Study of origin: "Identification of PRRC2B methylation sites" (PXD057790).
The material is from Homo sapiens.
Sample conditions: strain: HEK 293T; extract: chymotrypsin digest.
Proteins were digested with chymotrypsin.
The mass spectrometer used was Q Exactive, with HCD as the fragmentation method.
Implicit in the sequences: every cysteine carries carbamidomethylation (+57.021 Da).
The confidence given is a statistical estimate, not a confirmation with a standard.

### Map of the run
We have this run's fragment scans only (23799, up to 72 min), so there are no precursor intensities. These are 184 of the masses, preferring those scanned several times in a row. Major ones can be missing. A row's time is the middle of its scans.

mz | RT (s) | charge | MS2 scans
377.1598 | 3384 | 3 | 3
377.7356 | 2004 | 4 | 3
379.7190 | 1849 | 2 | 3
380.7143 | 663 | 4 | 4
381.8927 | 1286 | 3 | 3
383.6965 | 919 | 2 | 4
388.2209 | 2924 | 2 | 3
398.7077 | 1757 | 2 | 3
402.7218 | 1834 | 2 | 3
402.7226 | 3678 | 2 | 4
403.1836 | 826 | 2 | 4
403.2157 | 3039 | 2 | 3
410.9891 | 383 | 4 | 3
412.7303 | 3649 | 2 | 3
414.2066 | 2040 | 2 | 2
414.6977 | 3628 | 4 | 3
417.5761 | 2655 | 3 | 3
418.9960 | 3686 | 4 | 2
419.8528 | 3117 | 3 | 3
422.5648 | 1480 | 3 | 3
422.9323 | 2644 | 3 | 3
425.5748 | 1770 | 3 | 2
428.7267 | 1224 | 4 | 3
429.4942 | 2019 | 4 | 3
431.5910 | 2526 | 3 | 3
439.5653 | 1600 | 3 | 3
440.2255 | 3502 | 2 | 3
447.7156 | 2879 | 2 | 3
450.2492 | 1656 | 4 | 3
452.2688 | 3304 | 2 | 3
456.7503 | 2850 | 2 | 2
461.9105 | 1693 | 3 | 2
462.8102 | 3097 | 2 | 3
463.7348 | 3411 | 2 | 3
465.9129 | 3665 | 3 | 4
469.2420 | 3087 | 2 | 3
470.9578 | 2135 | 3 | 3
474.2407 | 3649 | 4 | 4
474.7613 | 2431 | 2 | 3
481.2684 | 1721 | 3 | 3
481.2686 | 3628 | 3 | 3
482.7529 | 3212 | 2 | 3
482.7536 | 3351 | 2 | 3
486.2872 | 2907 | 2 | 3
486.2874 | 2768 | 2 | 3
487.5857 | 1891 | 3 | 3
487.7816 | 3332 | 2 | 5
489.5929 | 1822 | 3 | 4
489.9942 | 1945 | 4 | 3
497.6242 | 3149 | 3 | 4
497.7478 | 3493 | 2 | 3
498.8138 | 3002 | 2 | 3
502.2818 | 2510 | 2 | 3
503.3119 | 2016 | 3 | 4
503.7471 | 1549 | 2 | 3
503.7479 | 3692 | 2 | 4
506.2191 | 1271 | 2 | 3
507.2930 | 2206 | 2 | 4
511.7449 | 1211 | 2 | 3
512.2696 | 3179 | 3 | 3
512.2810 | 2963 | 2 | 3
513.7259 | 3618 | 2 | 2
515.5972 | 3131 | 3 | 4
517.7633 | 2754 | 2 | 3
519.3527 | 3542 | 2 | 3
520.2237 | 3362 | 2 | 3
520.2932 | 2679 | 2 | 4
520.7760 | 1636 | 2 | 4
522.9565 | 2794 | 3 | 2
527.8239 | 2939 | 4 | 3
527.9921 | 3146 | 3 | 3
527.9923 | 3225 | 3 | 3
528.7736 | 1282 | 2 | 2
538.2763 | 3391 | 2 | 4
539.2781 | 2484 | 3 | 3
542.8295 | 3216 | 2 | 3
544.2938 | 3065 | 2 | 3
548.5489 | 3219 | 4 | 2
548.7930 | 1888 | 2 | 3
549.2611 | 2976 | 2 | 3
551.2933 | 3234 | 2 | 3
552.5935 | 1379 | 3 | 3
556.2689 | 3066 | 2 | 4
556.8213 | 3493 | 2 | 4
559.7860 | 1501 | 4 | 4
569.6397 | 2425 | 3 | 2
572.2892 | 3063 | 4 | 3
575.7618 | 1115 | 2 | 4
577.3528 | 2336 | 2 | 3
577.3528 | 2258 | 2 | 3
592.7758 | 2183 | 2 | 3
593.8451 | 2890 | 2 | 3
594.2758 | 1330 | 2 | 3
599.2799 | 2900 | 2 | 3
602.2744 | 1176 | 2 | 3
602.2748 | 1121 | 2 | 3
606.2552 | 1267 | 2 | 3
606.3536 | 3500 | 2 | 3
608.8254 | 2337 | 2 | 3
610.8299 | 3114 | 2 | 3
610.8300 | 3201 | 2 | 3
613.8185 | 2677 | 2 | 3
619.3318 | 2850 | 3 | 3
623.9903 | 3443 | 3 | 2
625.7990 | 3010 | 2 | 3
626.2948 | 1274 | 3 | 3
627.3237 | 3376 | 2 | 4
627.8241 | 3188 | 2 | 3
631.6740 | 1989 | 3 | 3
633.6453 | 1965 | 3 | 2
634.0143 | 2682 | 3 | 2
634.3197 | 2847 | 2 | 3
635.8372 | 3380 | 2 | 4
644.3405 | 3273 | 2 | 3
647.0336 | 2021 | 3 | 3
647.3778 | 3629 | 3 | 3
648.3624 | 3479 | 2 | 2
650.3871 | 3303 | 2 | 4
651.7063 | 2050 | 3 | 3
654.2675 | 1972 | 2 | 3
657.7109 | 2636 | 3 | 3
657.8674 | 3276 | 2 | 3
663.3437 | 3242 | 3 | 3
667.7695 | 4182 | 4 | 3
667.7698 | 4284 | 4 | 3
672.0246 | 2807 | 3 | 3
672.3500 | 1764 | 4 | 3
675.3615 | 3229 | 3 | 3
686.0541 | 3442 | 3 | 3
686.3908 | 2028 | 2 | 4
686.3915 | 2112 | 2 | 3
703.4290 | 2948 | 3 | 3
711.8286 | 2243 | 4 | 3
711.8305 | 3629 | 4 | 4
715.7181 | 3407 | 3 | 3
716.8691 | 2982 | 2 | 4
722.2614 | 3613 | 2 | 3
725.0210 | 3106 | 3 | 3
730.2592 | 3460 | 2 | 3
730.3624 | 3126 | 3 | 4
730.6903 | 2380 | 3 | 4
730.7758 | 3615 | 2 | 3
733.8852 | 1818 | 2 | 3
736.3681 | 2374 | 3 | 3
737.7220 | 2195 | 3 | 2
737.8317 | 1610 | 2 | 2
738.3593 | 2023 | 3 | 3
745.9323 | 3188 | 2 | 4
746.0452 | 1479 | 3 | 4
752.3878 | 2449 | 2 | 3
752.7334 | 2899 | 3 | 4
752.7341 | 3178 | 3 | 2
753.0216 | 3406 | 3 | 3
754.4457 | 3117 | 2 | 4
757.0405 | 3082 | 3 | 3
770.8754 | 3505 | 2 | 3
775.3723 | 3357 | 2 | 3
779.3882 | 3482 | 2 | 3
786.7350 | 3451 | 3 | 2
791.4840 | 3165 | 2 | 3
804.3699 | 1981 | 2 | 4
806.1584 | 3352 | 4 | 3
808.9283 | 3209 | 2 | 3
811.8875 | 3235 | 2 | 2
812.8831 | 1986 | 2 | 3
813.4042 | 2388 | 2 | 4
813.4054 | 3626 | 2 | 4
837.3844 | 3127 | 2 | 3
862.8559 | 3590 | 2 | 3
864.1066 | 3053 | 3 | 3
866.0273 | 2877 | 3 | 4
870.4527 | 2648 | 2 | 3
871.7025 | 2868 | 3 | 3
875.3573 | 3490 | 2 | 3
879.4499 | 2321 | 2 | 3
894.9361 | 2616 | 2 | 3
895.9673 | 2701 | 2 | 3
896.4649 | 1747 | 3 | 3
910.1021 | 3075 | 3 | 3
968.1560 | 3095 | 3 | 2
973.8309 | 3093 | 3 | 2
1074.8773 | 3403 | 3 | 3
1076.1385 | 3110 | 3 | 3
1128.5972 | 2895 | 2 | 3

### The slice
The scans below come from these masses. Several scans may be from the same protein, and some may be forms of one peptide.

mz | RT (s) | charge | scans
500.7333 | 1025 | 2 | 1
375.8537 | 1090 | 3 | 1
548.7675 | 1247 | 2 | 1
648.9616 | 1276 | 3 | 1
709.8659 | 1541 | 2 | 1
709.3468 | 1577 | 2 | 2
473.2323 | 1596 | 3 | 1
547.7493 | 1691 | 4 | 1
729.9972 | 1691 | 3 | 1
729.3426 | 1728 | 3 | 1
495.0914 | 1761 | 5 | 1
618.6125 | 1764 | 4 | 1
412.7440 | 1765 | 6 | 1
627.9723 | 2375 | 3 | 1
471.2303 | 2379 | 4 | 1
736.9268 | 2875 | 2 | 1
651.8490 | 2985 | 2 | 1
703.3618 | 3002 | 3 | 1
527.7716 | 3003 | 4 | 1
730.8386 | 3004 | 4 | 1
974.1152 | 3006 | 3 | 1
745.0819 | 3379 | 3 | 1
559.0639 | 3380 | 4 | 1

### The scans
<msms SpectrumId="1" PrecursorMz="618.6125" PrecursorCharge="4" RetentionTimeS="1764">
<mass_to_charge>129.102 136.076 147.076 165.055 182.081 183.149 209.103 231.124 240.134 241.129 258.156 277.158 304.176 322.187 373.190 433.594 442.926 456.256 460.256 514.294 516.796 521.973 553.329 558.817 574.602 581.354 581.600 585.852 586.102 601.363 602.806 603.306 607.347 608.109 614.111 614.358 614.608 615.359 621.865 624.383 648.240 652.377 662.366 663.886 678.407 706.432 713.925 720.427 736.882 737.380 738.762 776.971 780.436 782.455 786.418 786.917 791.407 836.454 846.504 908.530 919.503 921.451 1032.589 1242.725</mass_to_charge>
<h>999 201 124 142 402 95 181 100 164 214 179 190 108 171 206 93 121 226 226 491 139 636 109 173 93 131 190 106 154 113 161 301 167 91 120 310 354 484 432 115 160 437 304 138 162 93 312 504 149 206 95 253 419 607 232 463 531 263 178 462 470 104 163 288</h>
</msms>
What each peak is:
662.37  y5
791.41  y6 +E
919.50  y7 +K
460.26  y7 2+
1032.59  y8 +I
516.80  y8 2+
1242.73  y10 +PI
621.87  y10 2+
678.41  y11 2+ +I
713.93  y12 2+ +A
782.46  y13 2+ +H
521.97  y13 3+
846.50  y14 2+ +K
738.76  y19 3+
258.16  b2 +TR
456.26  b4 +PT
277.16  b5 2+ +P
652.38  b6 +V
780.44  b7 +Q
908.53  b8 +K
558.82  b10 2+ +HA
615.36  b11 2+ +I
663.89  b12 2+ +P
442.93  b12 3+
720.43  b13 2+ +I
776.97  b14 2+ +I
241.13  b2-NH3
514.29  b9-H2O 2+
624.38  a6
614.11  p-H2O 4+
614.36  p-NH3 4+
209.10  int. HA
322.19  int. HAI
614.61  p-NH3 4+ isotope
Possible identities:
  TRPTPVQKHAIPIIKEKRDLM (confidence 0.99)
Protein: ATP-dependent RNA helicase DDX3X (DDX3X, O00571)

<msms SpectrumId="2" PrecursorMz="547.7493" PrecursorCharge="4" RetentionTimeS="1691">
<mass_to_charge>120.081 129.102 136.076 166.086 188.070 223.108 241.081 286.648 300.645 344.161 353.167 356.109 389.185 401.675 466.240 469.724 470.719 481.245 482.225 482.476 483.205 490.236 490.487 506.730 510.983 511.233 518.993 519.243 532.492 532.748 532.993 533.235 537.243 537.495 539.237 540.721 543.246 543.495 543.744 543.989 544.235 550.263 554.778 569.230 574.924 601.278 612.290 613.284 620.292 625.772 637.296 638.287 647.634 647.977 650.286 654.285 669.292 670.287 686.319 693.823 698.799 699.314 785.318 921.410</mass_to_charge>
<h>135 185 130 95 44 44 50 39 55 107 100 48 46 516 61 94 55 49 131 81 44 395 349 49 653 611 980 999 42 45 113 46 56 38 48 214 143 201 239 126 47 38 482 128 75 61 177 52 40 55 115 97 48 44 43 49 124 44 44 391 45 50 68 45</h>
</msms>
What each peak is:
166.09  y1 +F
223.11  y2 +G
466.24  y4 +RS
638.29  y6 +GD
469.72  y9 2+ +GSR
554.78  y11 2+ +GI
612.29  y12 2+ +D
693.82  y13 2+ +Y
601.28  y17 3+
490.24  y18 4+ +R
518.99  y19 4+ +D
300.65  b5 2+
344.16  b6 2+ +S
401.68  b7 2+ +D
483.21  b8 2+ +Y
540.72  b9 2+ +D
569.23  b10 2+ +G
625.77  b11 2+ +I
654.29  b12 2+ +G
574.92  b16 3+
389.19  y7-NH3 2+
921.41  y9-NH3
670.29  b6-NH3
785.32  b7-NH3
543.25  p-H2O 4+
543.50  p-NH3 4+
120.08  Imm-F
136.08  Imm-Y
490.49  y18 4+ isotope
519.24  y19 4+ isotope
543.74  p-NH3 4+ isotope
Possible identities:
  DDRGRSDYDGIGSRGDRSGF (confidence 0.99)
Protein: ATP-dependent RNA helicase DDX3X (DDX3X, O00571)

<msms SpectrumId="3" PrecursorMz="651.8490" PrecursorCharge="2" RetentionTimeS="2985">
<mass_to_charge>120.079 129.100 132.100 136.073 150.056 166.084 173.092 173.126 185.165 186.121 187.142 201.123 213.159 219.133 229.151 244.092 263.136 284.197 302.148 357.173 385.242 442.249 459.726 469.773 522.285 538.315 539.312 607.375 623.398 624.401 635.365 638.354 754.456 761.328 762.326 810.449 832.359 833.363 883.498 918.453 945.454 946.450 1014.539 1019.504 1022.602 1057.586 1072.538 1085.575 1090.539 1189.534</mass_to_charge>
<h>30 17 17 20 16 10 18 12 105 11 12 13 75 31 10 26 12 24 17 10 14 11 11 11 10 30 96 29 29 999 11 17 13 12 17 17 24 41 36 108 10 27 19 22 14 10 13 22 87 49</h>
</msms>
What each peak is:
150.06  y1 +M
918.45  y8
459.73  y8 2+
1019.50  y9 +T
1090.54  y10 +A
213.16  b2 +LV
284.20  b3 +A
385.24  b4 +T
539.31  b6 +PG
1022.60  b10
1072.54  y10-H2O
185.17  a2
Possible identities:
  LVATPGRLVDMM (confidence 0.99)
Protein: ATP-dependent RNA helicase DDX3X (DDX3X, O00571) (or a close relative)

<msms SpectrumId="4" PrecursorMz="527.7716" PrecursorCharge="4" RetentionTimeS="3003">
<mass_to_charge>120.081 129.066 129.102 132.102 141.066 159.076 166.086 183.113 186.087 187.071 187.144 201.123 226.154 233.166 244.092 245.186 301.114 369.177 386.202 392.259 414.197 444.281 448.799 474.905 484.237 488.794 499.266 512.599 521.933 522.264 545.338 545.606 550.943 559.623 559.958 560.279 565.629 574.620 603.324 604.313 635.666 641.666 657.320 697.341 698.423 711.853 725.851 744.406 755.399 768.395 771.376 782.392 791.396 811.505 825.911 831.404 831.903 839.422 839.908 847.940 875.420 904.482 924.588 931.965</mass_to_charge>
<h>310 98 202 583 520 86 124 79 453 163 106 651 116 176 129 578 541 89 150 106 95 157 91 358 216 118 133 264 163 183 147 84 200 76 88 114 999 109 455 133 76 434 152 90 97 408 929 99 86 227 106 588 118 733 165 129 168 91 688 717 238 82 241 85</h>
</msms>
What each peak is:
132.10  y1 +L
245.19  y2 +L
755.40  y6
499.27  y8 2+ +LE
847.94  y14 2+
565.63  y14 3+
904.48  y15 2+ +I
603.32  y15 3+
641.67  y16 3+ +D
186.09  b3 +GGA
301.11  b4 +D
414.20  b5 +I
839.42  y14-NH3 2+
386.20  a5
244.09  int. GAD
Possible identities:
  GGADIGQQIRDLERGCHLL (confidence 0.90)
Protein: ATP-dependent RNA helicase DDX3X (DDX3X, O00571) (or a close relative)

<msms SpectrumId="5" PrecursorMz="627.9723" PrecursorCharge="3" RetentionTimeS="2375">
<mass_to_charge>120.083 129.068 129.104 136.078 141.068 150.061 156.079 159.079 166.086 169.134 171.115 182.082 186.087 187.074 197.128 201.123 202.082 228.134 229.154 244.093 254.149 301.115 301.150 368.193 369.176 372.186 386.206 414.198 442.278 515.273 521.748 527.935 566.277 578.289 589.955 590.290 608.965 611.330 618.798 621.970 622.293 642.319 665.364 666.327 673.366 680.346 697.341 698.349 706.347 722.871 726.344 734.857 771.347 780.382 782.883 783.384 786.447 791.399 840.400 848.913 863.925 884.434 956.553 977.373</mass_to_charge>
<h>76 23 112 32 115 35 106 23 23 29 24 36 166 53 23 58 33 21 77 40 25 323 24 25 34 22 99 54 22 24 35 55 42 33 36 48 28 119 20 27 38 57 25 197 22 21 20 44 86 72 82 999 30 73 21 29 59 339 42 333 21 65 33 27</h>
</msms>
Against scan 4, the neutral mass is about 226.16 Da lighter. Shared peaks include scan 4's b3, b4 and b5. Moved by the same mass, divided by the ion's charge: scan 4's y14 2+ to 734.86 (y12 2+ here), y15 2+ to 791.40 (y13 2+ here), y16 3+ to 566.28 (y14 3+ here).
What each peak is:
156.08  y1 +H
521.75  y8 2+
578.29  y9 2+ +I
642.32  y10 2+ +Q
706.35  y11 2+ +Q
734.86  y12 2+ +G
791.40  y13 2+ +I
848.91  y14 2+ +D
566.28  y14 3+
884.43  y15 2+ +A
589.96  y15 3+
608.97  y16 3+ +G
186.09  b3 +GGA
301.12  b4 +D
414.20  b5 +I
863.93  b16 2+
697.34  y11-H2O 2+
726.34  y12-NH3 2+
782.88  y13-NH3 2+
840.40  y14-NH3 2+
386.21  a5
621.97  p-H2O 3+
622.29  p-NH3 3+
244.09  int. GAD
590.29  y15 3+ isotope
783.38  y13-NH3 2+ isotope
Possible identities:
  GGADIGQQIRDLERGCH (confidence 0.99)
Protein: ATP-dependent RNA helicase DDX3X (DDX3X, O00571) (or a close relative)

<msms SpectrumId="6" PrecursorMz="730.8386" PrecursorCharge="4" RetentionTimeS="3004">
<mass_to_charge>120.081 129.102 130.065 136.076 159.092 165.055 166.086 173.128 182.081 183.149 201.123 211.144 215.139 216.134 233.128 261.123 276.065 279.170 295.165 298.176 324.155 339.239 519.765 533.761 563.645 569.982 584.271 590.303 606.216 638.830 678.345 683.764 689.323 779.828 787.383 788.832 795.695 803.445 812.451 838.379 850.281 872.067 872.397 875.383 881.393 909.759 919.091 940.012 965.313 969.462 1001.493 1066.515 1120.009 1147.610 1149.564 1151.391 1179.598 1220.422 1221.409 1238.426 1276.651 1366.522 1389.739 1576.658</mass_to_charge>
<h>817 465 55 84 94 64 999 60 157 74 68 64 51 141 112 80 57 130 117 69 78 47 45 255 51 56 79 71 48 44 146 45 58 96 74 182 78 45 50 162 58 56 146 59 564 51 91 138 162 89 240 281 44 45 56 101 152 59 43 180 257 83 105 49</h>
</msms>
What each peak is:
166.09  y1 +F
279.17  y2 +L
276.07  b2 +CD
606.22  b5 +KSD
850.28  b7 +ED
965.31  b8 +D
1151.39  b9 +W
1238.43  b10 +S
1366.52  b11 +K
683.76  b11 2+
1576.66  b13 +PL
788.83  b13 2+
795.70  b20 3+
838.38  b21 3+ +Q
881.39  b22 3+ +E
919.09  b23 3+ +L
1220.42  b10-H2O
1221.41  b10-NH3
779.83  b13-H2O 2+
1120.01  b19-NH3 2+
183.15  int. PL-CO
211.14  int. PL
216.13  int. KS
339.24  int. KPL
120.08  Imm-F
159.09  Imm-W
Possible identities:
  CDKSDEDDWSKPLPPSERLEQELF (confidence 0.99)
Protein: ATP-dependent RNA helicase DDX3X (DDX3X, O00571)

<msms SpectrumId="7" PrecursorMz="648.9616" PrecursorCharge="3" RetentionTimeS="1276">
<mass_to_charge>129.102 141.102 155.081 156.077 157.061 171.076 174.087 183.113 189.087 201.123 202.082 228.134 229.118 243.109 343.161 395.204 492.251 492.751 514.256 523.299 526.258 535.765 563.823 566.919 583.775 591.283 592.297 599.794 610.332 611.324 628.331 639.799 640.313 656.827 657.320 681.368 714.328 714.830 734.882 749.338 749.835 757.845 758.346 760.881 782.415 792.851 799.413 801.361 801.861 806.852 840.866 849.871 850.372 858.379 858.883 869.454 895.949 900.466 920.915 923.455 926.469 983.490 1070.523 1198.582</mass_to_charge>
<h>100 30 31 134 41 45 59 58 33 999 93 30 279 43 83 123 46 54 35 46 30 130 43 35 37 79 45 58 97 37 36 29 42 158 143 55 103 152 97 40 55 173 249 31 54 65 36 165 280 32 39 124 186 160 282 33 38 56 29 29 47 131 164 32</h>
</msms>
What each peak is:
395.20  y3 +GRY
523.30  y4 +K
610.33  y5 +S
681.37  y6 +A
782.42  y7 +T
869.45  y8 +S
926.47  y9 +G
983.49  y10 +G
492.25  y10 2+
1070.52  y11 +S
535.77  y11 2+
1198.58  y12 +Q
599.79  y12 2+
714.33  y14 2+ +DN
757.85  y15 2+ +S
801.36  y16 2+ +S
858.38  y17 2+ +N
229.12  b2 +DL
343.16  b3 +N
591.28  y12-NH3 2+
749.34  y15-NH3 2+
792.85  y16-NH3 2+
849.87  y17-NH3 2+
201.12  a2
171.08  int. ST-H2O
174.09  int. NS-CO
189.09  int. ST
202.08  int. NS
228.13  int. LN
243.11  int. NQ
492.75  y10 2+ isotope
714.83  y14 2+ isotope
749.84  y15-NH3 2+ isotope
758.35  y15 2+ isotope
801.86  y16 2+ isotope
850.37  y17-NH3 2+ isotope
858.88  y17 2+ isotope
Possible identities:
  DLNSSDNQSGGSTASKGRY as its M+1 isotope (confidence 0.99)
Protein: ATP-dependent RNA helicase DDX3X (DDX3X, O00571)

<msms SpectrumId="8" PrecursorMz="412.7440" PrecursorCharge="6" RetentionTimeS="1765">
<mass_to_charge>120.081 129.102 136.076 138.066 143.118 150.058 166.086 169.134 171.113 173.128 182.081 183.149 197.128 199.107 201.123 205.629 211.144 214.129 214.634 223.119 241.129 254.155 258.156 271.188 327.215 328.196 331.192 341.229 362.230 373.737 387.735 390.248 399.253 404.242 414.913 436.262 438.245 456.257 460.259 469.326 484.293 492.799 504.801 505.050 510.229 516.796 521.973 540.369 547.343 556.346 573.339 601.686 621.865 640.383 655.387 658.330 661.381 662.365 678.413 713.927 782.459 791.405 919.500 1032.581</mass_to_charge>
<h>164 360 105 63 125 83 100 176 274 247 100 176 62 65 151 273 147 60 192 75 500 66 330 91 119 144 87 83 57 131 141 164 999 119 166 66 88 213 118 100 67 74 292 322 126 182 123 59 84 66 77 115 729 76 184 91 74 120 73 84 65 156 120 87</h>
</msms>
The same neutral mass as scan 1, at another charge and at about the same time. Recurring here: that scan's y7 2+, y8, y8 2+, y10 2+, y11 2+, y12 2+, y13 2+ and y13 3+.
What each peak is:
150.06  y1 +M
662.37  y5
791.41  y6 +E
919.50  y7 +K
460.26  y7 2+
1032.58  y8 +I
516.80  y8 2+
573.34  y9 2+ +I
621.87  y10 2+ +P
414.91  y10 3+
678.41  y11 2+ +I
713.93  y12 2+ +A
782.46  y13 2+ +H
521.97  y13 3+
640.38  y16 3+ +VQK
258.16  b2 +TR
456.26  b4 +PT
241.13  b2-NH3
438.25  b4-H2O
327.22  a3
661.38  int. PVQKHA
Possible identities:
  TRPTPVQKHAIPIIKEKRDLM (confidence 0.99)
Protein: ATP-dependent RNA helicase DDX3X (DDX3X, O00571)

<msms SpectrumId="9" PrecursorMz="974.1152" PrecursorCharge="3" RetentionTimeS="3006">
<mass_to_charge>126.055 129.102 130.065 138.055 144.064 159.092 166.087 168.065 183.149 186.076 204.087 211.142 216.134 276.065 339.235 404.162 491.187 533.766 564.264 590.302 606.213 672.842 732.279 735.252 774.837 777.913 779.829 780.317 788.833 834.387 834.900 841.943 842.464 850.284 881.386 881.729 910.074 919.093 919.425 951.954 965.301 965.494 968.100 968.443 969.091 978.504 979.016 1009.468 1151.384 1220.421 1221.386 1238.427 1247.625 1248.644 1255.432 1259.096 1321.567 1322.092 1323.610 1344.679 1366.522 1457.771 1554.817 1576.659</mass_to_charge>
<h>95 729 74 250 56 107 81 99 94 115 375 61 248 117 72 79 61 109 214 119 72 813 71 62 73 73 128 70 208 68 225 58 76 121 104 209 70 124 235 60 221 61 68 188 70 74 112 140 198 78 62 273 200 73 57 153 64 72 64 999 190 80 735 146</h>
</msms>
Same neutral mass as scan 6, in a different charge state and at about the same time. Shared peaks include scan 6's b7, b8, b9, b10, b11, b13, b13 2+ and y1.
What each peak is:
166.09  y1 +F
1247.63  y10
1344.68  y11 +P
672.84  y11 2+
1457.77  y12 +L
1554.82  y13 +P
777.91  y13 2+
841.94  y14 2+ +K
978.50  y16 2+ +WS
1259.10  y21 2+
276.07  b2 +CD
404.16  b3 +K
491.19  b4 +S
606.21  b5 +D
735.25  b6 +E
850.28  b7 +D
965.30  b8 +D
1151.38  b9 +W
1238.43  b10 +S
1366.52  b11 +K
732.28  b12 2+ +P
1576.66  b13 +L
788.83  b13 2+
1321.57  b22 2+
1220.42  b10-H2O
1221.39  b10-NH3
779.83  b13-H2O 2+
780.32  b13-NH3 2+
968.10  p-H2O 3+
968.44  p-NH3 3+
183.15  int. PL-CO
211.14  int. PL
216.13  int. KS
159.09  Imm-W
Possible identities:
  CDKSDEDDWSKPLPPSERLEQELF (confidence 0.99)
Protein: ATP-dependent RNA helicase DDX3X (DDX3X, O00571)

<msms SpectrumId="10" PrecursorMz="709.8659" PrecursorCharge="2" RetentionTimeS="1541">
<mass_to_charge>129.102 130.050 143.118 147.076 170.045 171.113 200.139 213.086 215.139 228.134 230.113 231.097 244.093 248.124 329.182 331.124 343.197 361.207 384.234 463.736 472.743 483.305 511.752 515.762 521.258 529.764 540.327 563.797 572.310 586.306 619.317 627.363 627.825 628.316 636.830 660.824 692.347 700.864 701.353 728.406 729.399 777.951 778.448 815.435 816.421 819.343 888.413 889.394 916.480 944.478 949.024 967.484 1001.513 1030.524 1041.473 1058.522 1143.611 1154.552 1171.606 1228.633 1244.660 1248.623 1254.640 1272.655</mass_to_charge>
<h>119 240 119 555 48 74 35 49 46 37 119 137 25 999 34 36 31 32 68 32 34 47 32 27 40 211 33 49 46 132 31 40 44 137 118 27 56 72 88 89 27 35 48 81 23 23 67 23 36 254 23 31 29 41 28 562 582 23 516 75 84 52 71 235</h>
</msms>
What each peak is:
147.08  y1 +Q
248.12  y2 +T
361.21  y3 +I
1248.62  y12
171.11  b2 +AV
228.13  b3 +G
384.23  b4 +R
483.31  b5 +V
540.33  b6 +G
728.41  b8 +ST
815.44  b9 +S
944.48  b10 +E
472.74  b10 2+
1058.52  b11 +N
529.76  b11 2+
1171.61  b12 +I
586.31  b12 2+
1272.66  b13 +T
636.83  b13 2+
130.05  y1-NH3
230.11  y2-H2O
231.10  y2-NH3
343.20  y3-H2O
463.74  b10-H2O 2+
1254.64  b13-H2O
627.83  b13-H2O 2+
628.32  b13-NH3 2+
143.12  a2
200.14  a3
916.48  a10
1030.52  a11
1143.61  a12
1244.66  a13
700.86  p-H2O 2+
701.35  p-NH3 2+
215.14  int. IT
244.09  int. EN
329.18  int. NIT
331.12  int. SEN
Possible identities:
  AVGRVGSTSENITQ (confidence 0.99)
Protein: ATP-dependent RNA helicase DDX3X (DDX3X, O00571) (or a close relative)

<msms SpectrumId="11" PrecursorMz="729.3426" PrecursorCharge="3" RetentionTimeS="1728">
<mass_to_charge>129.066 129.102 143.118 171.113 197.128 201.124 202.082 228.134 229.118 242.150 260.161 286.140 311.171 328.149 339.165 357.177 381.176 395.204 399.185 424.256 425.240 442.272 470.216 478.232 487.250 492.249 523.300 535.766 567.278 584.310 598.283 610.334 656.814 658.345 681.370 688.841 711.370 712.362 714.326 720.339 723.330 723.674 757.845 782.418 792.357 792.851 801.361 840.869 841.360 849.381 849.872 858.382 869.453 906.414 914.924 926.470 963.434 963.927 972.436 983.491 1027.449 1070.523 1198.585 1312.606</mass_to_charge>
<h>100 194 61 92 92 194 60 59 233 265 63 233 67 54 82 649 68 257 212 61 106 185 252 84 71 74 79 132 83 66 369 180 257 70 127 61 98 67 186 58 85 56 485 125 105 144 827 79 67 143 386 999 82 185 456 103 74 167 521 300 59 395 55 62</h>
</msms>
What each peak is:
395.20  y3 +GRY
523.30  y4 +K
610.33  y5 +S
681.37  y6 +A
782.42  y7 +T
869.45  y8 +S
926.47  y9 +G
983.49  y10 +G
492.25  y10 2+
1070.52  y11 +S
535.77  y11 2+
1198.59  y12 +Q
656.81  y13 2+ +N
714.33  y14 2+ +D
757.85  y15 2+ +S
801.36  y16 2+ +S
858.38  y17 2+ +N
914.92  y18 2+ +L
972.44  y19 2+ +D
129.07  b2 +AG
242.15  b3 +L
357.18  b4 +D
584.31  b6 +LN
792.36  y16-H2O 2+
792.85  y16-NH3 2+
849.38  y17-H2O 2+
849.87  y17-NH3 2+
906.41  y18-NH3 2+
963.43  y19-H2O 2+
963.93  y19-NH3 2+
339.17  b4-H2O
567.28  b6-NH3
723.33  p-NH3 3+
143.12  int. GL-CO
171.11  int. GL
201.12  int. LD-CO
202.08  int. NS
228.13  int. LN
229.12  int. LD
286.14  int. GLD
Possible identities:
  AGLDLNSSDNQSGGSTASKGRY as its M+1 isotope (confidence 0.99)
Protein: ATP-dependent RNA helicase DDX3X (DDX3X, O00571)

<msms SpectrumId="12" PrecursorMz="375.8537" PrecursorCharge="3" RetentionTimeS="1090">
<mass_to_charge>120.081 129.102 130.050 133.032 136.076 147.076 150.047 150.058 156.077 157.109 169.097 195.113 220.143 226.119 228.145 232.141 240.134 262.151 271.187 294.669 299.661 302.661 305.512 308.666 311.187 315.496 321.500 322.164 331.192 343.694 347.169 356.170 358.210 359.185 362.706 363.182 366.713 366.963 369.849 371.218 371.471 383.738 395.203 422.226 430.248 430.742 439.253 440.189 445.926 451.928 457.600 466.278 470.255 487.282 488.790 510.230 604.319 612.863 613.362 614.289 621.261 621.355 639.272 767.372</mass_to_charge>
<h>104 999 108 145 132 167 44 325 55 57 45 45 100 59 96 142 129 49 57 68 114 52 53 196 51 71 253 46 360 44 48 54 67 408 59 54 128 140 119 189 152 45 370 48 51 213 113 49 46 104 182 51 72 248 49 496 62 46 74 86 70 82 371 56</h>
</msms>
What each peak is:
395.20  y3 +GRY
510.23  y4 +N(deam)
639.27  y5 +E
767.37  y6 +K
228.15  b2 +RA
359.19  b3 +M
487.28  b4 +K
308.67  b5 2+ +E
621.26  y5-H2O
470.26  b4-NH3
299.66  b5-H2O 2+
331.19  a3
369.85  p-H2O 3+
136.08  Imm-Y
Possible identities:
  RAMKEN(deam)GRY (confidence 0.99)
Protein: ATP-dependent RNA helicase DDX3X (DDX3X, O00571)

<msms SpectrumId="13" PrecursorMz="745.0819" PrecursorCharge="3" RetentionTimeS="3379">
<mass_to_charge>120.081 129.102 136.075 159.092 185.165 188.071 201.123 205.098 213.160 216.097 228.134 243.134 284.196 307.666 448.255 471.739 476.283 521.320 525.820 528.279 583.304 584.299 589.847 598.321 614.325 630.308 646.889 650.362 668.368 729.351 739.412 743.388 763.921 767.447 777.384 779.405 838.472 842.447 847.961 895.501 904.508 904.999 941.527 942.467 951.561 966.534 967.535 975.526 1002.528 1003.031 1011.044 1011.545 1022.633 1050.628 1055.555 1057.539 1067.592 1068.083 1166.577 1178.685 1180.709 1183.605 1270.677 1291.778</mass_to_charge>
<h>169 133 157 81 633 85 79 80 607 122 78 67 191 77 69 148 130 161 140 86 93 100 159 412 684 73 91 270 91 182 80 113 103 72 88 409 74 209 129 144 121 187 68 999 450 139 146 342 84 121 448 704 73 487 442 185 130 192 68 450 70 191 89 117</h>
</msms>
What each peak is:
521.32  y4
650.36  y5 +E
779.41  y6 +E
942.47  y7 +Y
471.74  y7 2+
1055.56  y8 +I
528.28  y8 2+
1183.61  y9 +Q
975.53  y16 2+
1011.04  y17 2+ +A
1067.59  y18 2+ +L
213.16  b2 +VL
284.20  b3 +A
767.45  b7
951.56  b9 +LA
476.28  b9 2+
1050.63  b10 +V
525.82  b10 2+
1178.69  b11 +Q
589.85  b11 2+
1291.78  b12 +I
1166.58  y9-NH3
583.30  y9-H2O 2+
1002.53  y17-NH3 2+
847.96  b15-H2O 2+
185.17  a2
1022.63  a10
739.41  p-NH3 3+
228.13  int. VQ
243.13  int. EL
668.37  int. PTRELA
120.08  Imm-F
136.08  Imm-Y
1003.03  y17-NH3 2+ isotope
1011.55  y17 2+ isotope
Possible identities:
  VLAPTRELAVQIYEEARKF (confidence 0.99)
Protein: ATP-dependent RNA helicase DDX3X (DDX3X, O00571) (or a close relative)

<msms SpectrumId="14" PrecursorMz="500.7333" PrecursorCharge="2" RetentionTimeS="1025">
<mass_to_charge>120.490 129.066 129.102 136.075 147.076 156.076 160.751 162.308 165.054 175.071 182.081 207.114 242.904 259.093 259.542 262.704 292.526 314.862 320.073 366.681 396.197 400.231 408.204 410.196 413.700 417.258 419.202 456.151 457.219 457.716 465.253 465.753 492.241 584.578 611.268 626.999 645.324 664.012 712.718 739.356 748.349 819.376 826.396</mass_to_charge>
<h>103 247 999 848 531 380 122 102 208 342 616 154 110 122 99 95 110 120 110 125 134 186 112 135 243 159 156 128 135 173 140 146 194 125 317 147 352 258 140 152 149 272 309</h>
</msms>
What each peak is:
182.08  y1 +Y
611.27  y5
739.36  y6 +K
826.40  y7 +S
413.70  y7 2+
457.22  y8 2+ +S
175.07  b2 +SS
748.35  b7
819.38  b8 +A
410.20  b8 2+
147.08  a2
136.08  Imm-Y
Possible identities:
  SSSKDKDAY (confidence 0.95)
Protein: ATP-dependent RNA helicase DDX3X (DDX3X, O00571)

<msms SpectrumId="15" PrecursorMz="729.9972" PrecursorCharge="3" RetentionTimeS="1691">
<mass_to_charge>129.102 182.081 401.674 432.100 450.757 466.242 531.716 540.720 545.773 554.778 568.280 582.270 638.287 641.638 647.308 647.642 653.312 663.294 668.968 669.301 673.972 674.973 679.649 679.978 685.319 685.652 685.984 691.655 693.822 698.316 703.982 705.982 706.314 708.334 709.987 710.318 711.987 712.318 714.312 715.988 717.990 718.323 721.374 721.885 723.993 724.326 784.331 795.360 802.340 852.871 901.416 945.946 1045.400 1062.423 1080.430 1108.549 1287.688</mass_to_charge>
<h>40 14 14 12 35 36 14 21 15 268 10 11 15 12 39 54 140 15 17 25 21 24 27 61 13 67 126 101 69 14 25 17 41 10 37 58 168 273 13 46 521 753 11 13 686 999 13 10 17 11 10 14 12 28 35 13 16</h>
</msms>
The same neutral mass as scan 2, in a different charge state and at about the same time. Recurring here: scan 2's b7 2+, b9 2+, y4, y6, y11 2+ and y13 2+.
What each peak is:
466.24  y4
638.29  y6 +GD
1108.55  y11
554.78  y11 2+
693.82  y13 2+ +YD
901.42  y17 2+
653.31  y18 3+ +R
691.66  y19 3+ +D
802.34  b7
401.67  b7 2+
1080.43  b9 +YD
540.72  b9 2+
545.77  y11-H2O 2+
582.27  b5-H2O
669.30  b6-H2O
784.33  b7-H2O
1062.42  b9-H2O
531.72  b9-H2O 2+
795.36  b15-H2O 2+
852.87  b16-H2O 2+
723.99  p-H2O 3+
724.33  p-NH3 3+
Possible identities:
  DDRGRSDYDGIGSRGDRSGF (confidence 0.90)
Protein: ATP-dependent RNA helicase DDX3X (DDX3X, O00571)

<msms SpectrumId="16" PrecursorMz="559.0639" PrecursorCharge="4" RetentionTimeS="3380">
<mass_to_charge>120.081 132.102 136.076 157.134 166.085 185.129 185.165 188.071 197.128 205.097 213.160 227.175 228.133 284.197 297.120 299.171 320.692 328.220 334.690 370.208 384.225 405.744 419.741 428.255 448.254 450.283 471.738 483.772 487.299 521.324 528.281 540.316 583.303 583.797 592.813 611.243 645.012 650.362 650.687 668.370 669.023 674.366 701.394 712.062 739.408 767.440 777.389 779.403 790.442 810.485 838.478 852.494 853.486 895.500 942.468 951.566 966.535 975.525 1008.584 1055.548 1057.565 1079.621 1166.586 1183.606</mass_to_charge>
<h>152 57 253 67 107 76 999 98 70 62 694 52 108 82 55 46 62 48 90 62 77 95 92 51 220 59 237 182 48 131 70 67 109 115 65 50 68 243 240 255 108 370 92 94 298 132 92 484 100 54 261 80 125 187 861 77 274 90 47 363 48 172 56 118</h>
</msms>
Same neutral mass as scan 13, in a different charge state and at about the same time. Recurring here: that scan's y5, y6, y7, y7 2+, y8, y8 2+, y9 and y16 2+.
What each peak is:
166.09  y1 +F
450.28  y3 +RK
521.32  y4 +A
650.36  y5 +E
779.40  y6 +E
942.47  y7 +Y
471.74  y7 2+
1055.55  y8 +I
528.28  y8 2+
1183.61  y9 +Q
975.53  y16 2+
650.69  y16 3+
674.37  y17 3+ +A
712.06  y18 3+ +L
213.16  b2 +VL
284.20  b3 +A
767.44  b7
384.23  b7 2+
951.57  b9 +LA
1166.59  y9-NH3
583.30  y9-H2O 2+
583.80  y9-NH3 2+
185.17  a2
157.13  int. LA-CO
185.13  int. LA
228.13  int. VQ
299.17  int. AVQ
668.37  int. PTRELA
120.08  Imm-F
136.08  Imm-Y
Possible identities:
  VLAPTRELAVQIYEEARKF (confidence 0.95)
Protein: ATP-dependent RNA helicase DDX3X (DDX3X, O00571) (or a close relative)

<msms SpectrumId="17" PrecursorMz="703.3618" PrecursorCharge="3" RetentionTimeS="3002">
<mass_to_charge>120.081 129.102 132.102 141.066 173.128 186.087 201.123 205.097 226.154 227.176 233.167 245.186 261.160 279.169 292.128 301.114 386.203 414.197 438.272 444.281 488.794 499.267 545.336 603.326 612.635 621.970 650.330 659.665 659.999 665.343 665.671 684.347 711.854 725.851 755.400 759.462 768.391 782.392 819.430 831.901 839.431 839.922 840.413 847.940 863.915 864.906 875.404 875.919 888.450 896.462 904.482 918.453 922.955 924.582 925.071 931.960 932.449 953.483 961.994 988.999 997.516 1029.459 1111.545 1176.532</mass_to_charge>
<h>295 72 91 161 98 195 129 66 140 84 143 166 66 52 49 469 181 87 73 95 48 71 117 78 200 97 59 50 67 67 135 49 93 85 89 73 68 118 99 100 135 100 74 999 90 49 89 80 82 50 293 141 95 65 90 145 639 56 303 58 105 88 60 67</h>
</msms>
Same neutral mass as scan 4, at another charge and at about the same time. The peaks in common include scan 4's b4, b5, y1, y2, y6, y8 2+, y14 2+ and y15 2+.
What each peak is:
132.10  y1 +L
245.19  y2 +L
755.40  y6
997.52  y8 +LE
499.27  y8 2+
819.43  y13 2+
847.94  y14 2+ +G
904.48  y15 2+ +I
961.99  y16 2+ +D
665.34  y17 3+ +A
684.35  y18 3+ +G
186.09  b3 +GGA
301.11  b4 +D
414.20  b5 +I
840.41  b9
1111.55  b11 +RD
863.92  b16 2+
932.45  b17 2+ +H
989.00  b18 2+ +L
227.18  y2-H2O
839.43  y14-NH3 2+
953.48  y16-NH3 2+
386.20  a5
665.67  y17 3+ isotope
Possible identities:
  GGADIGQQIRDLERGCHLL (confidence 0.99)
Protein: ATP-dependent RNA helicase DDX3X (DDX3X, O00571) (or a close relative)

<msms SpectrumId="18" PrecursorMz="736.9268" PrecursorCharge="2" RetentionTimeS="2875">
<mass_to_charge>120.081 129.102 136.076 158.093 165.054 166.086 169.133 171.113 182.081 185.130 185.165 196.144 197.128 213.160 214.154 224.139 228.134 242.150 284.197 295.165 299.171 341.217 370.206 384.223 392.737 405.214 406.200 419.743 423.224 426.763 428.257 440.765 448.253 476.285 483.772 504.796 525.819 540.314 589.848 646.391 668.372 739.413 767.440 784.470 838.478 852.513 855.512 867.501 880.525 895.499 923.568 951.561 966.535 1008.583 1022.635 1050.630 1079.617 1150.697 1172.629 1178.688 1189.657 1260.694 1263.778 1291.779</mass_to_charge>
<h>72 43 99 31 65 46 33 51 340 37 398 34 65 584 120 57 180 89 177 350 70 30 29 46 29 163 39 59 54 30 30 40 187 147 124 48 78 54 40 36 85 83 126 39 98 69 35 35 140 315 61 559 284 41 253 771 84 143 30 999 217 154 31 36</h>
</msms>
Compared with scan 13, this peptide measures about 760.38 Da lighter. The peaks in common include that scan's b7, b9, b9 2+, b10, b10 2+, b11, b11 2+ and b12. Shifted by that mass: that scan's y7 to 182.08 (y1 here), y8 to 295.17 (y2 here), y9 to 423.22 (y3 here).
What each peak is:
182.08  y1 +Y
295.17  y2 +I
423.22  y3 +Q
1189.66  y10
1260.69  y11 +A
213.16  b2 +VL
284.20  b3 +A
767.44  b7
384.22  b7 2+
880.53  b8 +L
440.77  b8 2+
951.56  b9 +A
476.29  b9 2+
1050.63  b10 +V
525.82  b10 2+
1178.69  b11 +Q
589.85  b11 2+
1291.78  b12 +I
646.39  b12 2+
405.21  y3-H2O
406.20  y3-NH3
1172.63  y10-NH3
185.17  a2
923.57  a9
1022.64  a10
1150.70  a11
1263.78  a12
171.11  int. AV
185.13  int. LA
214.15  int. QI-CO
228.13  int. VQ
242.15  int. QI
299.17  int. AVQ
341.22  int. VQI
668.37  int. PTRELA
136.08  Imm-Y
Possible identities:
  VLAPTRELAVQIY (confidence 0.99)
Protein: ATP-dependent RNA helicase DDX3X (DDX3X, O00571) (or a close relative)

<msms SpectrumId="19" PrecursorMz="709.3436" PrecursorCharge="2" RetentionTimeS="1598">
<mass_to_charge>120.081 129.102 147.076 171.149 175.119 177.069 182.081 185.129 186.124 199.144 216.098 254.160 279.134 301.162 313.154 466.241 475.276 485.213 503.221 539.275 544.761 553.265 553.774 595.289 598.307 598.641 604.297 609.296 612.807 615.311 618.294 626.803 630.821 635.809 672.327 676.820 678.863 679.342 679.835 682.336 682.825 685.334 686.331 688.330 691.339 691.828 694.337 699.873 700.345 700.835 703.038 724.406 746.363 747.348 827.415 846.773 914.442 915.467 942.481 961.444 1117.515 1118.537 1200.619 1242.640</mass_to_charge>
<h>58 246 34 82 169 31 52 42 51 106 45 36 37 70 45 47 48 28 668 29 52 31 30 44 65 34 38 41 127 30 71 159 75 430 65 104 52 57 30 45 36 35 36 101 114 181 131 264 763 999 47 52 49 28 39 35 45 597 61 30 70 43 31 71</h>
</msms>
What each peak is:
313.15  y2 +FF
615.31  y5 +KSS
672.33  y6 +G
915.47  y8 +SR
1117.52  y10 +SD
301.16  b3 +GSR
503.22  b5 +SD
746.36  b7 +SR
466.24  b9 2+ +GK
553.27  b11 2+ +SS
626.80  b12 2+ +F
485.21  b5-H2O
914.44  b9-NH3
544.76  b11-NH3 2+
618.29  b12-NH3 2+
700.35  p-H2O 2+
700.84  p-NH3 2+
186.12  int. GK
120.08  Imm-F
Possible identities:
  GSRSDSRGKSSFF (confidence 0.99)
Protein: ATP-dependent RNA helicase DDX3X (DDX3X, O00571)

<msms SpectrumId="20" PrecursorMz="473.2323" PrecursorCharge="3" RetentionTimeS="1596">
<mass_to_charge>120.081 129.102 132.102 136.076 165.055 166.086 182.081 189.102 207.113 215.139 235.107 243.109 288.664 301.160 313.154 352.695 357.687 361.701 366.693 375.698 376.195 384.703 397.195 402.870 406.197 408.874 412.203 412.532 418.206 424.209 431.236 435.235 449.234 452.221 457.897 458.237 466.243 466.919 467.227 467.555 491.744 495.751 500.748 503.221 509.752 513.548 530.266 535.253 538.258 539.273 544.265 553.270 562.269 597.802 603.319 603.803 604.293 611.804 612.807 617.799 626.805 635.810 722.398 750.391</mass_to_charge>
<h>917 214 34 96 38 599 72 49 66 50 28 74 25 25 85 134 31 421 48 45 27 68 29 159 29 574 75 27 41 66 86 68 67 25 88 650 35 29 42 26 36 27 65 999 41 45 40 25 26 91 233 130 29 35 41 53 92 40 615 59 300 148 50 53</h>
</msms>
Same neutral mass as scan 19, at another charge and at about the same time. Recurring here: scan 19's b3, b5, b9 2+, b11 2+, b12 2+ and y2.
What each peak is:
166.09  y1 +F
313.15  y2 +F
458.24  y8 2+
301.16  b3 +GSR
503.22  b5 +SD
466.24  b9 2+
509.75  b10 2+ +S
553.27  b11 2+ +S
626.81  b12 2+ +F
449.23  y8-H2O 2+
243.11  b5-H2O 2+
500.75  b10-H2O 2+
544.27  b11-H2O 2+
617.80  b12-H2O 2+
467.23  p-H2O 3+
467.56  p-NH3 3+
207.11  int. SF-CO
235.11  int. SF
120.08  Imm-F
Possible identities:
  GSRSDSRGKSSFF (confidence 0.99)
Protein: ATP-dependent RNA helicase DDX3X (DDX3X, O00571)

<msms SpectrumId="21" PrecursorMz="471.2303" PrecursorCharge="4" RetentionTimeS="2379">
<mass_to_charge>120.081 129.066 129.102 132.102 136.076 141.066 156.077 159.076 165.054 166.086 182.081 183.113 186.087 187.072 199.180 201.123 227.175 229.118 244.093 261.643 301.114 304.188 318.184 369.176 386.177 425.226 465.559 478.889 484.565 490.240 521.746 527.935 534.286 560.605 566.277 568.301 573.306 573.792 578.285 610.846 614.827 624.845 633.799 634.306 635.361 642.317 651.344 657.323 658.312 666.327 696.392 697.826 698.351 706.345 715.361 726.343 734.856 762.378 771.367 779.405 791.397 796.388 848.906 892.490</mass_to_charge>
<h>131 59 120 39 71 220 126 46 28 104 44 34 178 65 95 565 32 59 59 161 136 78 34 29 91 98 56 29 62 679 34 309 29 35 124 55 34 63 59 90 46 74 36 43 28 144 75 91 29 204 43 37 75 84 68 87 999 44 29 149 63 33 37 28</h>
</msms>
Same neutral mass as scan 5, at another charge and at about the same time. Recurring here: that scan's y8 2+, y9 2+, y10 2+, y11 2+, y12 2+, y13 2+, y14 2+ and y14 3+.
What each peak is:
156.08  y1 +H
386.18  y6 2+
521.75  y8 2+ +RD
578.29  y9 2+ +I
642.32  y10 2+ +Q
706.35  y11 2+ +Q
734.86  y12 2+ +G
490.24  y12 3+
791.40  y13 2+ +I
527.94  y13 3+
848.91  y14 2+ +D
566.28  y14 3+
186.09  b3 +GGA
301.11  b4 +D
633.80  y10-NH3 2+
697.83  y11-NH3 2+
726.34  y12-NH3 2+
129.07  int. GA
159.08  int. AD-CO
187.07  int. AD
201.12  int. DI-CO
229.12  int. DI
244.09  int. GAD
634.31  y10-NH3 2+ isotope
Possible identities:
  GGADIGQQIRDLERGCH (confidence 0.99)
Protein: ATP-dependent RNA helicase DDX3X (DDX3X, O00571) (or a close relative)

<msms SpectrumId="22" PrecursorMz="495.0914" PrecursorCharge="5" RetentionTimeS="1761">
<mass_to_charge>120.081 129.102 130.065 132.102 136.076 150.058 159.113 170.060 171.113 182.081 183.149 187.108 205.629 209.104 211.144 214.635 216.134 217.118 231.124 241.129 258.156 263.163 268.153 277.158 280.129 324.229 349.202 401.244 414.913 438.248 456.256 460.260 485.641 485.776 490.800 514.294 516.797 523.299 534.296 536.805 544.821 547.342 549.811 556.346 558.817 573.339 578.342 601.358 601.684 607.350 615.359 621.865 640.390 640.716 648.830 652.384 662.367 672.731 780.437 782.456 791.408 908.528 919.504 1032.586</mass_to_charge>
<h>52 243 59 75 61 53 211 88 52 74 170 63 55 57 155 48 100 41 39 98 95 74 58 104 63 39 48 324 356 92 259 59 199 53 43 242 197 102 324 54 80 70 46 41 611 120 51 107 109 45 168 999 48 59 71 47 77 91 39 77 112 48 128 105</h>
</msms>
Same neutral mass as scan 1, at another charge and at about the same time. Recurring here: that scan's y5, y6, y7, y7 2+, y8, y8 2+, y10 2+ and y13 2+.
What each peak is:
150.06  y1 +M
662.37  y5
791.41  y6 +E
919.50  y7 +K
460.26  y7 2+
1032.59  y8 +I
516.80  y8 2+
573.34  y9 2+ +I
621.87  y10 2+ +P
414.91  y10 3+
782.46  y13 2+ +HAI
672.73  y17 3+
258.16  b2 +TR
456.26  b4 +PT
277.16  b5 2+ +P
652.38  b6 +V
780.44  b7 +Q
908.53  b8 +K
523.30  b9 2+ +H
349.20  b9 3+
558.82  b10 2+ +A
615.36  b11 2+ +I
241.13  b2-NH3
438.25  b4-H2O
268.15  b5-H2O 2+
514.29  b9-H2O 2+
549.81  b10-H2O 2+
183.15  int. IP-CO
209.10  int. HA
211.14  int. IP
324.23  int. IPI
Possible identities:
  TRPTPVQKHAIPIIKEKRDLM (confidence 0.99)
Protein: ATP-dependent RNA helicase DDX3X (DDX3X, O00571)

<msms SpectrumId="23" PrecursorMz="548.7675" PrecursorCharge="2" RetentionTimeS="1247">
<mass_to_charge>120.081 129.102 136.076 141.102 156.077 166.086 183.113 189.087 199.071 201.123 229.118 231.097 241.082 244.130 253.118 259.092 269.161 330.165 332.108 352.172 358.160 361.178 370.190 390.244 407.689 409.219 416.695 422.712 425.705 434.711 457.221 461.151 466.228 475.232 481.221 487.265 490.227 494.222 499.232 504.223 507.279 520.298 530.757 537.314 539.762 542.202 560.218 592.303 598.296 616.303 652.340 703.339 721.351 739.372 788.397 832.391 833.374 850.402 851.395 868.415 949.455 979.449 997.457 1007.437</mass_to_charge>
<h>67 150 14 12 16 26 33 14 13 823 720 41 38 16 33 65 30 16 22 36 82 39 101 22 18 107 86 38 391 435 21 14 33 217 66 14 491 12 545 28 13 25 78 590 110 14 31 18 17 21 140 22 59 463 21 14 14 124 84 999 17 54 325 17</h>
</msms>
What each peak is:
166.09  y1 +F
253.12  y2 +S
409.22  y3 +R
537.31  y4 +K
269.16  y4 2+
652.34  y5 +D
739.37  y6 +S
370.19  y6 2+
868.42  y7 +E
434.71  y7 2+
997.46  y8 +E
499.23  y8 2+
229.12  b2 +VE
358.16  b3 +E
560.22  b5 +SD
422.71  b7 2+ +KR
466.23  b8 2+ +S
850.40  y7-H2O
851.40  y7-NH3
425.71  y7-H2O 2+
979.45  y8-H2O
490.23  y8-H2O 2+
457.22  b8-H2O 2+
201.12  a2
330.17  a3
539.76  p-H2O 2+
231.10  int. EE-CO
241.08  int. EE-H2O
244.13  int. DK
259.09  int. EE
332.11  int. ESD
461.15  int. EESD
487.27  int. SDKR
120.08  Imm-F
Possible identities:
  VEESDKRSF (confidence 0.99)
Protein: ATP-dependent RNA helicase DDX3X (DDX3X, O00571)

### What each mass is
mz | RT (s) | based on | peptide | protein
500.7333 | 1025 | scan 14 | SSSKDKDAY | DDX3X
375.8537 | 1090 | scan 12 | RAMKEN(deam)GRY | DDX3X
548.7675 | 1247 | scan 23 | VEESDKRSF | DDX3X
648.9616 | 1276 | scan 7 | DLNSSDNQSGGSTASKGRY as its M+1 isotope | DDX3X
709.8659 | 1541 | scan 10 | AVGRVGSTSENITQ | DDX3X (or a close relative)
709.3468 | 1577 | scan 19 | GSRSDSRGKSSFF | DDX3X
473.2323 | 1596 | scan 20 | GSRSDSRGKSSFF | DDX3X
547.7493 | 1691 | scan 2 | DDRGRSDYDGIGSRGDRSGF | DDX3X
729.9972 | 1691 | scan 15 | DDRGRSDYDGIGSRGDRSGF | DDX3X
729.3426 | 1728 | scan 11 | AGLDLNSSDNQSGGSTASKGRY as its M+1 isotope | DDX3X
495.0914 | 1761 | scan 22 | TRPTPVQKHAIPIIKEKRDLM | DDX3X
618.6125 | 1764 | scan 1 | TRPTPVQKHAIPIIKEKRDLM | DDX3X
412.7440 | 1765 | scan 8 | TRPTPVQKHAIPIIKEKRDLM | DDX3X
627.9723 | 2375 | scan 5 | GGADIGQQIRDLERGCH | DDX3X (or a close relative)
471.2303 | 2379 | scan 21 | GGADIGQQIRDLERGCH | DDX3X (or a close relative)
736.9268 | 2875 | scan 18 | VLAPTRELAVQIY | DDX3X (or a close relative)
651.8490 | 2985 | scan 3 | LVATPGRLVDMM | DDX3X (or a close relative)
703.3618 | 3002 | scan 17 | GGADIGQQIRDLERGCHLL | DDX3X (or a close relative)
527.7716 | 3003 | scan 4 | GGADIGQQIRDLERGCHLL | DDX3X (or a close relative)
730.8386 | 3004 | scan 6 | CDKSDEDDWSKPLPPSERLEQELF | DDX3X
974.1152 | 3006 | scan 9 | CDKSDEDDWSKPLPPSERLEQELF | DDX3X
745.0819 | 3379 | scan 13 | VLAPTRELAVQIYEEARKF | DDX3X (or a close relative)
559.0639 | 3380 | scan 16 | VLAPTRELAVQIYEEARKF | DDX3X (or a close relative)

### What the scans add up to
- Scans 1, 2, 3, 4, 5, 6, 7, 8, 9, 10, 11, 12, 13, 14, 15, 16, 17, 18, 19, 20, 21, 22 and 23: 15 peptides of ATP-dependent RNA helicase DDX3X (DDX3X, O00571). These scans cover residues 17-38, 61-69, 73-85, 97-116, 128-151, 201-221, 252-260, 271-289, 302-331, 404-417 and 422-430 of its 662 residues. 6 of the peptides could also come from a close relative.